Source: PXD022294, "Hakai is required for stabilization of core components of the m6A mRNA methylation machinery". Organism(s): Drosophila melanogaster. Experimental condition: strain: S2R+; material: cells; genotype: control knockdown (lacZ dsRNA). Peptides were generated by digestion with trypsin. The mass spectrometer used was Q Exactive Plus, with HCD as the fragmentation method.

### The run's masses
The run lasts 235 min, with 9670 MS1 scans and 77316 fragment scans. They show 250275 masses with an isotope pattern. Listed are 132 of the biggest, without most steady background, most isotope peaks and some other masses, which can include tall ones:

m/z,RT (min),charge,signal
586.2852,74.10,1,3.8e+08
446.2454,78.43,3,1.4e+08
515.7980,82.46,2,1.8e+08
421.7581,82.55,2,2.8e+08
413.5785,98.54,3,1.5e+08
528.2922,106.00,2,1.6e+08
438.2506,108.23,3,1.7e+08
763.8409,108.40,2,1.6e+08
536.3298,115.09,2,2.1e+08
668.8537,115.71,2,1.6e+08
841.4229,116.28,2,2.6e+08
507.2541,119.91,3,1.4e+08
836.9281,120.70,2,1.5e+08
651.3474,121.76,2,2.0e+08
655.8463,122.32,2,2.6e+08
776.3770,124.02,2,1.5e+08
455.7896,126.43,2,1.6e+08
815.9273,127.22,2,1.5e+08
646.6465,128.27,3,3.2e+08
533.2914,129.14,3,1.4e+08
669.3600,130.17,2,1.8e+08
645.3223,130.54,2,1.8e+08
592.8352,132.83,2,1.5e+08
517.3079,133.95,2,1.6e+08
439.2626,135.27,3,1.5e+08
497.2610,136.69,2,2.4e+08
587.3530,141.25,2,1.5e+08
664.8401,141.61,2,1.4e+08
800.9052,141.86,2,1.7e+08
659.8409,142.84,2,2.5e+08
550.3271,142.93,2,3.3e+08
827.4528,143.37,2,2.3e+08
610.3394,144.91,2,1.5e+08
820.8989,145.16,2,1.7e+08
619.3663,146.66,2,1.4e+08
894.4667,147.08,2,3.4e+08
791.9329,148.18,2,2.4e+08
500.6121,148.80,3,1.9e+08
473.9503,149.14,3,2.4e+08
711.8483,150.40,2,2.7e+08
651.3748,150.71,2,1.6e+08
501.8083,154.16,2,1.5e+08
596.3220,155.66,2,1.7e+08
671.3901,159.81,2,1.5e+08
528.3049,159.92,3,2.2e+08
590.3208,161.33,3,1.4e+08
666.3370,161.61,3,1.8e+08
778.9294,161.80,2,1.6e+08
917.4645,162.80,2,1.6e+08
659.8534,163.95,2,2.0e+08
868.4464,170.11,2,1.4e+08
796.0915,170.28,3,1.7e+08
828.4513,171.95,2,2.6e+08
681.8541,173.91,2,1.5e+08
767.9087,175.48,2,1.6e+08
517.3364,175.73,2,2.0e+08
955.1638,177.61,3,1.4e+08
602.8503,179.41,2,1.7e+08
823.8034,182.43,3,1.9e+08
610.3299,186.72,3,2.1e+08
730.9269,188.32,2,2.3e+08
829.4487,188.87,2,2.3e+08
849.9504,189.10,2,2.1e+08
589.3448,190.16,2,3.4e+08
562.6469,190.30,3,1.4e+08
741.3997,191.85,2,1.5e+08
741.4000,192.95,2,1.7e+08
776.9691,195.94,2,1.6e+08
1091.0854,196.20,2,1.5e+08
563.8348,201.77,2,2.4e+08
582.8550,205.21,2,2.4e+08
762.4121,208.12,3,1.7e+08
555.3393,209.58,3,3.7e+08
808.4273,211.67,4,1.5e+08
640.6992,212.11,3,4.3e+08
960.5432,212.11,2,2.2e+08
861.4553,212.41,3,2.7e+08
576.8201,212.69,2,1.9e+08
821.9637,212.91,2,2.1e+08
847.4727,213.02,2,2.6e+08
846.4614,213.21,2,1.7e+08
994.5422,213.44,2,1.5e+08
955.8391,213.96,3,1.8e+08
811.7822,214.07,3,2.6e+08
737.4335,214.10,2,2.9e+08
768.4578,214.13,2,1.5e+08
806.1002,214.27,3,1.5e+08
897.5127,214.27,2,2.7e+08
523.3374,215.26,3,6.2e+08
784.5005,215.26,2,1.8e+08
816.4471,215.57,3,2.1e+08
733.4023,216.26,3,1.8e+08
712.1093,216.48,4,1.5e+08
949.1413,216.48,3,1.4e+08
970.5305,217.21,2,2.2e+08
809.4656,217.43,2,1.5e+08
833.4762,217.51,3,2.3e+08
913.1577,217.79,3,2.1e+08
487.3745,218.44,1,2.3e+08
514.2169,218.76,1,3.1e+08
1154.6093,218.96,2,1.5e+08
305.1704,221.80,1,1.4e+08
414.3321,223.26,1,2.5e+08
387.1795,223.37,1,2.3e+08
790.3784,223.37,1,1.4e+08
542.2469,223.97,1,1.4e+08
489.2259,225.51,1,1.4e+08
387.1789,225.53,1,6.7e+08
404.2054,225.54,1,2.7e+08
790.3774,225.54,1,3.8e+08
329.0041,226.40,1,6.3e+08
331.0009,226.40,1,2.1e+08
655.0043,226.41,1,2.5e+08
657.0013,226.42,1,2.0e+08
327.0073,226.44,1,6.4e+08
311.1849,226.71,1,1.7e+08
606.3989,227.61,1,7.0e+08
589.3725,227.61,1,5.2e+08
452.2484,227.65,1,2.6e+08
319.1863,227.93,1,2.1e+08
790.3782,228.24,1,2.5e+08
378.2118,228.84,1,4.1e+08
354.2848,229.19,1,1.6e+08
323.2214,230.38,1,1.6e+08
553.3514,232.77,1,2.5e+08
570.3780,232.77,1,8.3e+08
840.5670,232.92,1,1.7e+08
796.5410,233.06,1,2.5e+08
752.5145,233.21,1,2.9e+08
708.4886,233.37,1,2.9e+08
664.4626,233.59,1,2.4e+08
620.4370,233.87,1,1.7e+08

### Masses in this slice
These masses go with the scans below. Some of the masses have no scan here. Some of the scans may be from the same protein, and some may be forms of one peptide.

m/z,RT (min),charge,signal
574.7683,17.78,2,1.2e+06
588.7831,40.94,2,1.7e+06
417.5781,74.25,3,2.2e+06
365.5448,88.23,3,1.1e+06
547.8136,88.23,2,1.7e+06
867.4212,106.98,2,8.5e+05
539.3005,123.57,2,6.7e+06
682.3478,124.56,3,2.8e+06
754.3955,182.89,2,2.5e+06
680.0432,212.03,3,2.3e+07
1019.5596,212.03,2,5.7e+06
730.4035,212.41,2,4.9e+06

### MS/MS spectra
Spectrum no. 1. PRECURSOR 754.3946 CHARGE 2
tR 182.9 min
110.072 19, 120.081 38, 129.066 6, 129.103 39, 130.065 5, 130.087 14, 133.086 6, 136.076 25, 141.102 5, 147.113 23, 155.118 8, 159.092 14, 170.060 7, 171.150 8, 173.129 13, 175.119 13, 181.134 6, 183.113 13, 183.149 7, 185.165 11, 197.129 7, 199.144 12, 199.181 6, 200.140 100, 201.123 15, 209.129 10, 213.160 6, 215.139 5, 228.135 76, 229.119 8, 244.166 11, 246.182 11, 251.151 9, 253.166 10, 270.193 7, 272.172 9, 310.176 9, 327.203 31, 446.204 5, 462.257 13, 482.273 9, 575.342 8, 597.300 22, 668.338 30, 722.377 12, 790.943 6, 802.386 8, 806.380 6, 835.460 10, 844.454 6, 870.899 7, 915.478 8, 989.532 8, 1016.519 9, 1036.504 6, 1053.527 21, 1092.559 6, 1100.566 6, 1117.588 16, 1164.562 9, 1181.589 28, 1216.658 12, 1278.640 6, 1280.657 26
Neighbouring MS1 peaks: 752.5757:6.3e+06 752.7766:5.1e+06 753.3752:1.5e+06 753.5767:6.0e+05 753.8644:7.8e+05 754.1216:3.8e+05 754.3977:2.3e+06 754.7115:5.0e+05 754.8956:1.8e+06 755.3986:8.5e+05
Fragment annotation: 147.11 [y1 +K], 246.18 [y2 +V], 462.26 [y4 +SE], 575.34 [y5 +I], 722.38 [y6 +M(+15.99)], 835.46 [y7 +I], 1053.53 [y8 +W(+31.99)], 1181.59 [y9 +Q], 1280.66 [y10 +V], 228.14 [b2 +NL], 327.20 [b3 +V], 129.10 [y1-H2O], 130.09 [y1-NH3], 989.53 [y8-CH4SO], 1036.50 [y8-NH3], 1117.59 [y9-CH4SO], 1164.56 [y9-NH3], 1216.66 [y10-CH4SO], 310.18 [b3-NH3], 200.14 [a2], 173.13 [int IS-CO], 183.11 [int IS-H2O], 185.17 [int LV-CO], 201.12 [int IS], 213.16 [int LV], 229.12 [int EV], 446.20 [int VQW(+31.99)], 159.09 [imm W]
Candidate peptides:
1) NLVQW(+31.99)IM(+15.99)ISEVK (0.90)

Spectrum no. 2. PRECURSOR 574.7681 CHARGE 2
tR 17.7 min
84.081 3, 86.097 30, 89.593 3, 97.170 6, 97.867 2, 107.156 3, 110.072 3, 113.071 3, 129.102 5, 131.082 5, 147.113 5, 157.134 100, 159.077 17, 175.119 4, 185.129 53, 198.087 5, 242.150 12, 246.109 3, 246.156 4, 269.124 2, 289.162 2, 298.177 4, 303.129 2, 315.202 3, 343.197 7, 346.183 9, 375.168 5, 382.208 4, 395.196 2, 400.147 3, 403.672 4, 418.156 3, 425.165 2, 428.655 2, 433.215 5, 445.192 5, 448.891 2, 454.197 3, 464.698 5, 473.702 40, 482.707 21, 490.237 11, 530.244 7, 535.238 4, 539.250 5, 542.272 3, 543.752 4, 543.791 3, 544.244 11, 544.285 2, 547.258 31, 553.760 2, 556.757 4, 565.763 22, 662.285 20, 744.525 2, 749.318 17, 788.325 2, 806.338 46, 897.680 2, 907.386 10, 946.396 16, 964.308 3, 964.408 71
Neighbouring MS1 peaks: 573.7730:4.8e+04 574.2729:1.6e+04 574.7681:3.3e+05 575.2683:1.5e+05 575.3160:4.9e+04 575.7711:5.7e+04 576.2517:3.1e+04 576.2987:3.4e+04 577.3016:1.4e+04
Fragment annotation: 175.12 [y1 +R], 289.16 [y3 +GG], 346.18 [y4 +G], 433.22 [y5 +S], 490.24 [y6 +G], 547.26 [y7 +G], 662.29 [y8 +D], 749.32 [y9 +S], 806.34 [y10 +G], 403.67 [y10++], 907.39 [y11 +T], 454.20 [y11++], 964.41 [y12 +G], 482.71 [y12++], 539.25 [y13++ +I], 185.13 [b2 +AI], 242.15 [b3 +G], 343.20 [b4 +T], 788.33 [y10-H2O], 445.19 [y11-H2O++], 946.40 [y12-H2O], 473.70 [y12-H2O++], 530.24 [y13-H2O++], 382.21 [b5-H2O], 157.13 [a2], 315.20 [a4], 565.76 [p-H2O++], 131.08 [int GT-CO], 159.08 [int GT], 246.11 [int TGS], 303.13 [int GTGS], 86.10 [imm L/I]
Candidate peptides:
1) AIGTGSDGGSGGGR (0.99)

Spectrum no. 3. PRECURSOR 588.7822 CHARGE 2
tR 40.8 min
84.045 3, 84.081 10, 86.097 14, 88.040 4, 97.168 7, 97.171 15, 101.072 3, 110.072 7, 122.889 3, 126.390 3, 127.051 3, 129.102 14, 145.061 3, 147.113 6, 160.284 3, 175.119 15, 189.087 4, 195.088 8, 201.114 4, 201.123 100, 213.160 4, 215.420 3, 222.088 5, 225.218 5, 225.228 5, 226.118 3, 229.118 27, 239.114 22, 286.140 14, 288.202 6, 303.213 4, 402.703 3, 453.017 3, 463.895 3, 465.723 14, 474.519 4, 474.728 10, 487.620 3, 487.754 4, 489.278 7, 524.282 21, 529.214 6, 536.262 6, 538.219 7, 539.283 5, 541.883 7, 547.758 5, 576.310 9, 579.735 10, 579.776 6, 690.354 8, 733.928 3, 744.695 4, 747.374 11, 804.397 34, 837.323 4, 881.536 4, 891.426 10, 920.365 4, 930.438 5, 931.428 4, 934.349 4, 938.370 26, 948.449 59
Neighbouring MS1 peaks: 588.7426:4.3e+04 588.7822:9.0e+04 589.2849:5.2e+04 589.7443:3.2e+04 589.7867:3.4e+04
Fragment annotation: 175.12 [y1 +R], 288.20 [y2 +L], 489.28 [y4 +SN], 576.31 [y5 +S], 690.35 [y6 +N], 747.37 [y7 +G], 804.40 [y8 +G], 402.70 [y8++], 891.43 [y9 +S], 948.45 [y10 +G], 474.73 [y10++], 229.12 [b2 +DI], 286.14 [b3 +G], 930.44 [y10-H2O], 931.43 [y10-NH3], 465.72 [y10-H2O++], 88.04 [a1], 201.12 [a2], 579.78 [p-H2O++], 127.05 [int GS-H2O], 145.06 [int GS], 86.10 [imm L/I]
Candidate peptides:
1) DIGSGGNSSNLR (0.99)

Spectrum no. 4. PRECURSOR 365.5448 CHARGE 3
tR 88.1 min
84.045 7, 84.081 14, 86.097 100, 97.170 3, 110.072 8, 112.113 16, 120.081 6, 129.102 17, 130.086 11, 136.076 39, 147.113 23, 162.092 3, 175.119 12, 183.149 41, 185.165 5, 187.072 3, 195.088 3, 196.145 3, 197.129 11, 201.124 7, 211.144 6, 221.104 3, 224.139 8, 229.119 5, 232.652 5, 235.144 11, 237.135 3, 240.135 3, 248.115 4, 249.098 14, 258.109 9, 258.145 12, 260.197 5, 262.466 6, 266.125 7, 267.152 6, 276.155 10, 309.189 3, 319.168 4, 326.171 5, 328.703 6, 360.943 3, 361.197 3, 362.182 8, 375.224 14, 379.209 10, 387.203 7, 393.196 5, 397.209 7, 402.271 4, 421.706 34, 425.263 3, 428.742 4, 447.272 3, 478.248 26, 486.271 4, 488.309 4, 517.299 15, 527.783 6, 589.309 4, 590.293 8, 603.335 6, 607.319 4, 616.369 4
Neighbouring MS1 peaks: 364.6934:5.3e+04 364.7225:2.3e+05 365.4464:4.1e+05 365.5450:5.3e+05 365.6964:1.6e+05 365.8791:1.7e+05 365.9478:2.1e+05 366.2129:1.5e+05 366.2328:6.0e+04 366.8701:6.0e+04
Fragment annotation: 147.11 [y1 +K], 276.16 [y2 +E], 375.22 [y3 +V], 488.31 [y4 +I], 603.34 [y5 +D], 266.13 [b2 +QH], 379.21 [b3 +I], 607.32 [b5 +ID], 129.10 [y1-H2O], 130.09 [y1-NH3], 258.15 [y2-H2O], 248.12 [b2-H2O], 249.10 [b2-NH3], 361.20 [b3-H2O], 362.18 [b3-NH3], 589.31 [b5-H2O], 590.29 [b5-NH3], 84.05 [imm E-H2O], 84.08 [imm K-NH3], 86.10 [imm L/I], 110.07 [imm H]
Candidate peptides:
1) QHIIDIVEK (0.99)

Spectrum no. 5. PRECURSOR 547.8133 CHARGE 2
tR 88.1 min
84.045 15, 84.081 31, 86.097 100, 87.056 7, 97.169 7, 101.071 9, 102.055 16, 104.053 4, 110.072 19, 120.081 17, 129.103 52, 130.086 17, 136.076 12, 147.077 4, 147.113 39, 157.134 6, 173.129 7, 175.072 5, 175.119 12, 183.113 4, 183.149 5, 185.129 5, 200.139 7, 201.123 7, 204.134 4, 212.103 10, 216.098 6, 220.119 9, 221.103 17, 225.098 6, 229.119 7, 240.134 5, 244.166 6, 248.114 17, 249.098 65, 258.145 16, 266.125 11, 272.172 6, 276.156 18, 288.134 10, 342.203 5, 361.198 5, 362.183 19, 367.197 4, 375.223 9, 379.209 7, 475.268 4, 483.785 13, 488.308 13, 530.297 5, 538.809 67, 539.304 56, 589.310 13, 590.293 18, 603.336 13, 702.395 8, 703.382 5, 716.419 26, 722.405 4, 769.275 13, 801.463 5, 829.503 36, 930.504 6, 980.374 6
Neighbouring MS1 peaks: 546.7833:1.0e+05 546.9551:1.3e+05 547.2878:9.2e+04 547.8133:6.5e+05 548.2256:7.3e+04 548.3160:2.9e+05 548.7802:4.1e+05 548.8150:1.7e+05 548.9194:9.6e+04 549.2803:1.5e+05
Same neutral mass as scan 4, at another charge and at about the same time. Recurring here: that scan's b2, b3, y1, y2, y3, y4 and y5.
Fragment annotation: 147.11 [y1 +K], 276.16 [y2 +E], 375.22 [y3 +V], 488.31 [y4 +I], 603.34 [y5 +D], 716.42 [y6 +I], 829.50 [y7 +I], 483.79 [y8++ +H], 266.13 [b2 +QH], 379.21 [b3 +I], 129.10 [y1-H2O], 130.09 [y1-NH3], 258.15 [y2-H2O], 248.11 [b2-H2O], 249.10 [b2-NH3], 361.20 [b3-H2O], 362.18 [b3-NH3], 475.27 [b4-NH3], 589.31 [b5-H2O], 590.29 [b5-NH3], 702.40 [b6-H2O], 703.38 [b6-NH3], 801.46 [b7-H2O], 930.50 [b8-H2O], 101.07 [a1], 538.81 [p-H2O++], 539.30 [p-NH3++], 201.12 [int ID-CO], 229.12 [int ID], 342.20 [int IID], 84.05 [imm E-H2O], 84.08 [imm K-NH3], 86.10 [imm L/I], 102.06 [imm E], 110.07 [imm H]
Candidate peptides:
1) QHIIDIVEK (0.99)

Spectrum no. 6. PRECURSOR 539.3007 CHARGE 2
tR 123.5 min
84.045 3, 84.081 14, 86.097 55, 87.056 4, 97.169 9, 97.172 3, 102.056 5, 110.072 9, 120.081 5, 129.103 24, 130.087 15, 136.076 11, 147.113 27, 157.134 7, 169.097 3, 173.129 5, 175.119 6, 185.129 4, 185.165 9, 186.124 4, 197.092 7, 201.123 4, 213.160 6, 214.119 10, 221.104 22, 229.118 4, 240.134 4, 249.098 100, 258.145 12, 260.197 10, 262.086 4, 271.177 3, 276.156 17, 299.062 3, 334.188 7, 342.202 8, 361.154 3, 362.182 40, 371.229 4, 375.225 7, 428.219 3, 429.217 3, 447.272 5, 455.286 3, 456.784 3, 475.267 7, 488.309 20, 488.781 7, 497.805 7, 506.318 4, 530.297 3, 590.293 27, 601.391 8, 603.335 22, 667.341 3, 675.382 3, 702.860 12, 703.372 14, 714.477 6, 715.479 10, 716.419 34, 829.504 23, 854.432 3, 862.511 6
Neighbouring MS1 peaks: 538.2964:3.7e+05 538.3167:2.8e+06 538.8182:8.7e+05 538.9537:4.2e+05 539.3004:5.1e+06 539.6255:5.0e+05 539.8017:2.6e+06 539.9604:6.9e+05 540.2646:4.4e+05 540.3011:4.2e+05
Relative to scan 5, this peptide measures about 17.03 Da lighter. Recurring here: scan 5's y1, y2, y3, y4, y5, y6 and y7. Moved by the same mass: scan 5's b2 to 249.10, b3 to 362.18.
Fragment annotation: 147.11 [y1 +K], 276.16 [y2 +E], 375.23 [y3 +V], 488.31 [y4 +I], 603.34 [y5 +D], 716.42 [y6 +I], 829.50 [y7 +I], 249.10 [b2 +(-17.03)-QH], 362.18 [b3 +I], 475.27 [b4 +I], 590.29 [b5 +D], 703.37 [b6 +I], 129.10 [y1-H2O], 130.09 [y1-NH3], 258.15 [y2-H2O], 84.05 [a1], 221.10 [a2], 334.19 [a3], 447.27 [a4], 675.38 [a6], 530.30 [p-H2O++], 185.17 [int IV-CO], 201.12 [int ID-CO], 213.16 [int IV], 229.12 [int ID], 342.20 [int IID], 455.29 [int IIDI], 84.08 [imm K-NH3], 86.10 [imm L/I], 102.06 [imm E], 110.07 [imm H]
Candidate peptides:
1) (-17.03)-QHIIDIVEK (0.99)

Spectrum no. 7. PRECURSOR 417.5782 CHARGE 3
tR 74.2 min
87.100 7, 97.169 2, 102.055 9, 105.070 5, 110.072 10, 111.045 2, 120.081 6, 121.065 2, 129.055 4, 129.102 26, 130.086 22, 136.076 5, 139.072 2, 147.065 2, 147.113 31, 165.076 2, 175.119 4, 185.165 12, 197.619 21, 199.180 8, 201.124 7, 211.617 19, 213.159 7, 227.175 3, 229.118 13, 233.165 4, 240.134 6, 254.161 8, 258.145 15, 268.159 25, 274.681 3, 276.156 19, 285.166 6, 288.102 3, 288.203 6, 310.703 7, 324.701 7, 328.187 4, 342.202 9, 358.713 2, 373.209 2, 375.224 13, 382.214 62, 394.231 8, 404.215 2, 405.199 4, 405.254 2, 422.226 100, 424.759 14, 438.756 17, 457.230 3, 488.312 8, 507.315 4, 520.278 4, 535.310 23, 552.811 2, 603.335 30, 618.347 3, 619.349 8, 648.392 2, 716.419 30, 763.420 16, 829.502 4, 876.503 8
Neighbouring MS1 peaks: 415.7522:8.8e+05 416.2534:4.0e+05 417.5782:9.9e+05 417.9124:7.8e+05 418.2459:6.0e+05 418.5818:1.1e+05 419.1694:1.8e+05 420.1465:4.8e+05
Compared with scan 4, the neutral mass is about 156.10 Da heavier. Shared peaks include scan 4's y1, y2, y3, y4 and y5. Moved by the same mass: scan 4's b2 to 422.23 (b3 here), b3 to 535.31 (b4 here), b5 to 763.42 (b6 here).
Fragment annotation: 147.11 [y1 +K], 276.16 [y2 +E], 375.22 [y3 +V], 488.31 [y4 +I], 603.34 [y5 +D], 716.42 [y6 +I], 358.71 [y6++], 829.50 [y7 +I], 285.17 [b2 +RQ], 422.23 [b3 +H], 211.62 [b3++], 535.31 [b4 +I], 268.16 [b4++], 648.39 [b5 +I], 324.70 [b5++], 763.42 [b6 +D], 382.21 [b6++], 876.50 [b7 +I], 438.76 [b7++], 552.81 [b9++ +VE], 129.10 [y1-H2O], 130.09 [y1-NH3], 258.15 [y2-H2O], 404.22 [b3-H2O], 405.20 [b3-NH3], 373.21 [b6-H2O++], 394.23 [a3], 507.32 [a4], 185.17 [int IV-CO], 199.18 [int II-CO], 201.12 [int ID-CO], 213.16 [int IV], 227.18 [int II], 229.12 [int ID], 328.19 [int DIV], 342.20 [int IID], 457.23 [int DIVE], 102.06 [imm E], 110.07 [imm H]
Candidate peptides:
1) RQHIIDIVEK (0.99)

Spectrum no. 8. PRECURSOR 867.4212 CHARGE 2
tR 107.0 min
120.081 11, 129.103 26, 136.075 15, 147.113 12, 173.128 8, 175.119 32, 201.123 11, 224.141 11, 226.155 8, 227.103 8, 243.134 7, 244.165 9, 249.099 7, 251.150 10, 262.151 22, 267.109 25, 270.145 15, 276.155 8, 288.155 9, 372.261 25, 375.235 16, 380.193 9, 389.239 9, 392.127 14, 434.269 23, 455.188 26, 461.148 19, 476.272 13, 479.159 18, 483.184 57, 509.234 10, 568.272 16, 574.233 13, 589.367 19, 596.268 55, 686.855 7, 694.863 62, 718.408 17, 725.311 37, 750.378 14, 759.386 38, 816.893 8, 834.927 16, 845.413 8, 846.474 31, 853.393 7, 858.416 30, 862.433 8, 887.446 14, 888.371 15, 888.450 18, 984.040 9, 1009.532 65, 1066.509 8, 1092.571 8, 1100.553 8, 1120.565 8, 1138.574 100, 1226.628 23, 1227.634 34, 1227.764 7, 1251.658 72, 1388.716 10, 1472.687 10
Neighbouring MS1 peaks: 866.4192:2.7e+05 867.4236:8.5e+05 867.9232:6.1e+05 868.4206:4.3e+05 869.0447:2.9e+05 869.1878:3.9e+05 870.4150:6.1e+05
Fragment annotation: 175.12 [y1 +R], 262.15 [y2 +S], 375.24 [y3 +I], 589.37 [y5 +TL], 718.41 [y6 +E], 846.47 [y7 +Q], 1009.53 [y8 +Y], 1138.57 [y9 +E], 1251.66 [y10 +L], 1388.72 [y11 +H], 694.86 [y11++], 759.39 [y12++ +E], 816.89 [y13++ +D], 483.18 [b4], 596.27 [b5 +L], 725.31 [b6 +E], 888.37 [b7 +Y], 1472.69 [b12], 1120.57 [y9-H2O], 750.38 [y12-H2O++], 455.19 [a4], 568.27 [a5], 858.42 [p-H2O++], 173.13 [int IS-CO], 201.12 [int IS], 243.13 [int LE], 249.10 [int EH-H2O], 251.15 [int HL], 267.11 [int EH], 380.19 [int EHL], 509.23 [int EHLE], 136.08 [imm Y]
Candidate peptides:
1) TDEHLEYQETLISR (0.99)

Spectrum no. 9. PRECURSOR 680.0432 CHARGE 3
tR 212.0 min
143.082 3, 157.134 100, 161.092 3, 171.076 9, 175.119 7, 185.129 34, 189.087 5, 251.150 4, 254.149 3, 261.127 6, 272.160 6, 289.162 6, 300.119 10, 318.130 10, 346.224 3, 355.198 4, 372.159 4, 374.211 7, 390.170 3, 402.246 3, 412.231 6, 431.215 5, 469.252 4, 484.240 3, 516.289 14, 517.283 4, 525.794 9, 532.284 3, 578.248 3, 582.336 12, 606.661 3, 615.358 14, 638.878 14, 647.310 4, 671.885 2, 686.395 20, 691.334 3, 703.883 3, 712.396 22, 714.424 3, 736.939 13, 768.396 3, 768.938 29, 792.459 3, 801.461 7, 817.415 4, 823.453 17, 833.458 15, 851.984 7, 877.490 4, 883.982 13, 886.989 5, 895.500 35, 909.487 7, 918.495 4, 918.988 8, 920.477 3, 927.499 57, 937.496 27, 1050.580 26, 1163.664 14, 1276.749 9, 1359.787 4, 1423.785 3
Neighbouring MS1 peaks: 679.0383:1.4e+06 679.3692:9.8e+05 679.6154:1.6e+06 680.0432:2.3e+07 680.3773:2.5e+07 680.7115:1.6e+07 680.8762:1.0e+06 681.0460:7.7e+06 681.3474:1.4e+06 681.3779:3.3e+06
Fragment annotation: 175.12 [y1 +R], 289.16 [y2 +N], 402.25 [y3 +I], 516.29 [y4 +N], 615.36 [y5 +V], 686.40 [y6 +A], 823.45 [y7 +H], 412.23 [y7++], 937.50 [y8 +N], 469.25 [y8++], 1050.58 [y9 +L], 525.79 [y9++], 1163.66 [y10 +L], 582.34 [y10++], 1276.75 [y11 +L], 638.88 [y11++], 768.94 [y13++ +IM(+15.99)], 833.46 [y14++ +E], 883.98 [y15++ +T], 927.50 [y16++ +S], 185.13 [b2 +AI], 272.16 [b3 +S], 920.48 [y8-NH3], 517.28 [y9-NH3++], 1359.79 [y12-CH4SO], 736.94 [y13-CH4SO++], 801.46 [y14-CH4SO++], 851.98 [y15-CH4SO++], 895.50 [y16-CH4SO++], 918.50 [y16-H2O++], 918.99 [y16-NH3++], 254.15 [b3-H2O], 355.20 [b4-H2O], 484.24 [b5-H2O], 157.13 [a2], 161.09 [int ST-CO], 171.08 [int ST-H2O], 189.09 [int ST], 261.13 [int IM(+15.99)], 300.12 [int STE-H2O], 318.13 [int STE], 372.16 [int EIM(+15.99)-H2O], 374.21 [int IM(+15.99)L], 390.17 [int EIM(+15.99)], 431.22 [int ISTE]
Candidate peptides:
1) AISTEIM(+15.99)LLLNHAVNINR (0.99)

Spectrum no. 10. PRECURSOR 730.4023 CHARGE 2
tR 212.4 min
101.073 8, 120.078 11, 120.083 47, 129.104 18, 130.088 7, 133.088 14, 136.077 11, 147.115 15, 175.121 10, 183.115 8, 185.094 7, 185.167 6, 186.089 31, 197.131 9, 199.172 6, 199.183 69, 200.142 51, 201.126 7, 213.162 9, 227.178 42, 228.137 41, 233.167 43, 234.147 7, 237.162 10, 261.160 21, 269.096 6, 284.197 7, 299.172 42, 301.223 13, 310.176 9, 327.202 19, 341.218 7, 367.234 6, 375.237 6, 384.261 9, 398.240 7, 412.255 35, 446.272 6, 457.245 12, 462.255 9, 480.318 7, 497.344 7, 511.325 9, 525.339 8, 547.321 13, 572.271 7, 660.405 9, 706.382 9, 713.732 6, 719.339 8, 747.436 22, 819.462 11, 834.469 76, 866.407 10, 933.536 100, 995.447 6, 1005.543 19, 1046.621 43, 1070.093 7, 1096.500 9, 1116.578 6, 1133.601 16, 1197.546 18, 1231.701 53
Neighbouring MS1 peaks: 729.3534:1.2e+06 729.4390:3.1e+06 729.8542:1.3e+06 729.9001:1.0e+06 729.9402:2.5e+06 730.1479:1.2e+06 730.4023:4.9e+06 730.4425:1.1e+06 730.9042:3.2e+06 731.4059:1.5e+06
Against scan 1, the neutral mass is about 47.98 Da lighter. Recurring here: that scan's b2, b3, y1 and y4. Shifted by that mass: that scan's y8 to 1005.54, y9 to 1133.60.
Fragment annotation: 147.12 [y1 +K], 462.26 [y4 +SEV], 706.38 [y6 +MI], 819.46 [y7 +I], 1005.54 [y8 +W], 1133.60 [y9 +Q], 228.14 [b2 +NL], 327.20 [b3 +V], 130.09 [y1-NH3], 1116.58 [y9-NH3], 310.18 [b3-NH3], 200.14 [a2]
Candidate peptides:
1) NLVQWIMISEVK (0.99)
Probable second peptide in the scan: LIGQIVSSITASLR (2+), giving 227.18 [b2], 284.20 [b3], 375.24 [y3], 412.26 [b4], 446.27 [y4], 525.34 [b5], 547.32 [y5], 660.41 [y6], 747.44 [y7], 834.47 [y8], 933.54 [y9], 1046.62 [y10], 1231.70 [y12]

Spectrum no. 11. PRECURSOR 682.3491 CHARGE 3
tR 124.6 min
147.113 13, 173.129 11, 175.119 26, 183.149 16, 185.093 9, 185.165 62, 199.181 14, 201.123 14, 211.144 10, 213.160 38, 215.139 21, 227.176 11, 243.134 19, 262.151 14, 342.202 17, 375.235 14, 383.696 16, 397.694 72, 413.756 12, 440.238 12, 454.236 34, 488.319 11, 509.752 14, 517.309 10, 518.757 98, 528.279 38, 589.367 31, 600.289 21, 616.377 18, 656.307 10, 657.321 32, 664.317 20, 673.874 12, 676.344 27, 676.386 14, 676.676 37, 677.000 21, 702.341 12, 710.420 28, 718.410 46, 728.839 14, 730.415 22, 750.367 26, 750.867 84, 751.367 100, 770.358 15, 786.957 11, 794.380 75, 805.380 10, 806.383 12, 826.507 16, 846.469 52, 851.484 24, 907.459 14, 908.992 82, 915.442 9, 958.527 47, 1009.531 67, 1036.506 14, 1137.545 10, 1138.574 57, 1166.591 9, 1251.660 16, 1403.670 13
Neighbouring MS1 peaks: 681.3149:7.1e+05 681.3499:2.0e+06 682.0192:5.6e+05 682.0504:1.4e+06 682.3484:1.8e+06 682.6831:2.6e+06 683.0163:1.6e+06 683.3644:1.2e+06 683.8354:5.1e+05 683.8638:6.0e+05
Compared with scan 8, this peptide measures about 311.20 Da heavier. The peaks in common include scan 8's y2, y3, y5, y6, y7, y8, y9 and y10. Shifted by that mass: that scan's b4 to 794.38 (b6 here), b5 to 907.46 (b7 here), b6 to 1036.51 (b8 here).
Fragment annotation: 175.12 [y1 +R], 262.15 [y2 +S], 375.24 [y3 +I], 488.32 [y4 +L], 589.37 [y5 +T], 718.41 [y6 +E], 846.47 [y7 +Q], 1009.53 [y8 +Y], 1138.57 [y9 +E], 1251.66 [y10 +L], 528.28 [b4], 657.32 [b5 +E], 794.38 [b6 +H], 397.69 [b6++], 907.46 [b7 +L], 454.24 [b7++], 1036.51 [b8 +E], 518.76 [b8++], 600.29 [b9++ +Y], 664.32 [b10++ +Q], 728.84 [b11++ +E], 750.87 [y12-NH3++], 509.75 [b8-H2O++], 770.36 [b12-H2O++], 676.34 [p-H2O+++], 676.68 [p-NH3+++], 173.13 [int IS-CO], 199.18 [int LI-CO], 201.12 [int IS], 215.14 [int TL], 227.18 [int LI], 243.13 [int LE], 751.37 [y12-NH3++ M+1]
Candidate peptides:
1) (+42.01)-LRTDEHLEYQETLISR (0.80)

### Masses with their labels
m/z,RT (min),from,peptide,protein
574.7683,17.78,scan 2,AIGTGSDGGSGGGR,Nup205
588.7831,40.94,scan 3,DIGSGGNSSNLR,Nup205
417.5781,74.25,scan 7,RQHIIDIVEK,Nup205
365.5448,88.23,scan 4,QHIIDIVEK,Nup205
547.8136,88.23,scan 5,QHIIDIVEK,Nup205
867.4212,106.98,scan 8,TDEHLEYQETLISR,Nup205
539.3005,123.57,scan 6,(-17.03)-QHIIDIVEK,Nup205
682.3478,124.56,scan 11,(+42.01)-LRTDEHLEYQETLISR (uncertain),"Nup205, if the peptide is right"
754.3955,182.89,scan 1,NLVQW(+31.99)IM(+15.99)ISEVK,Nup205
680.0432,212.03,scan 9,AISTEIM(+15.99)LLLNHAVNINR,Nup205
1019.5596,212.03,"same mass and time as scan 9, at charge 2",AISTEIM(+15.99)LLLNHAVNINR,Nup205
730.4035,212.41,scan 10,NLVQWIMISEVK,Nup205

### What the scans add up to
- Scans 1, 2, 3, 4, 5, 6, 7, 8, 9 and 10: 7 peptides of Nuclear pore complex protein Nup205 (Nup205, Q8IQV9). These scans cover residues 1340-1357, 1394-1403, 1476-1501, 1506-1517 and 1541-1554 of its 2090 residues. Scan 11 may belong here too.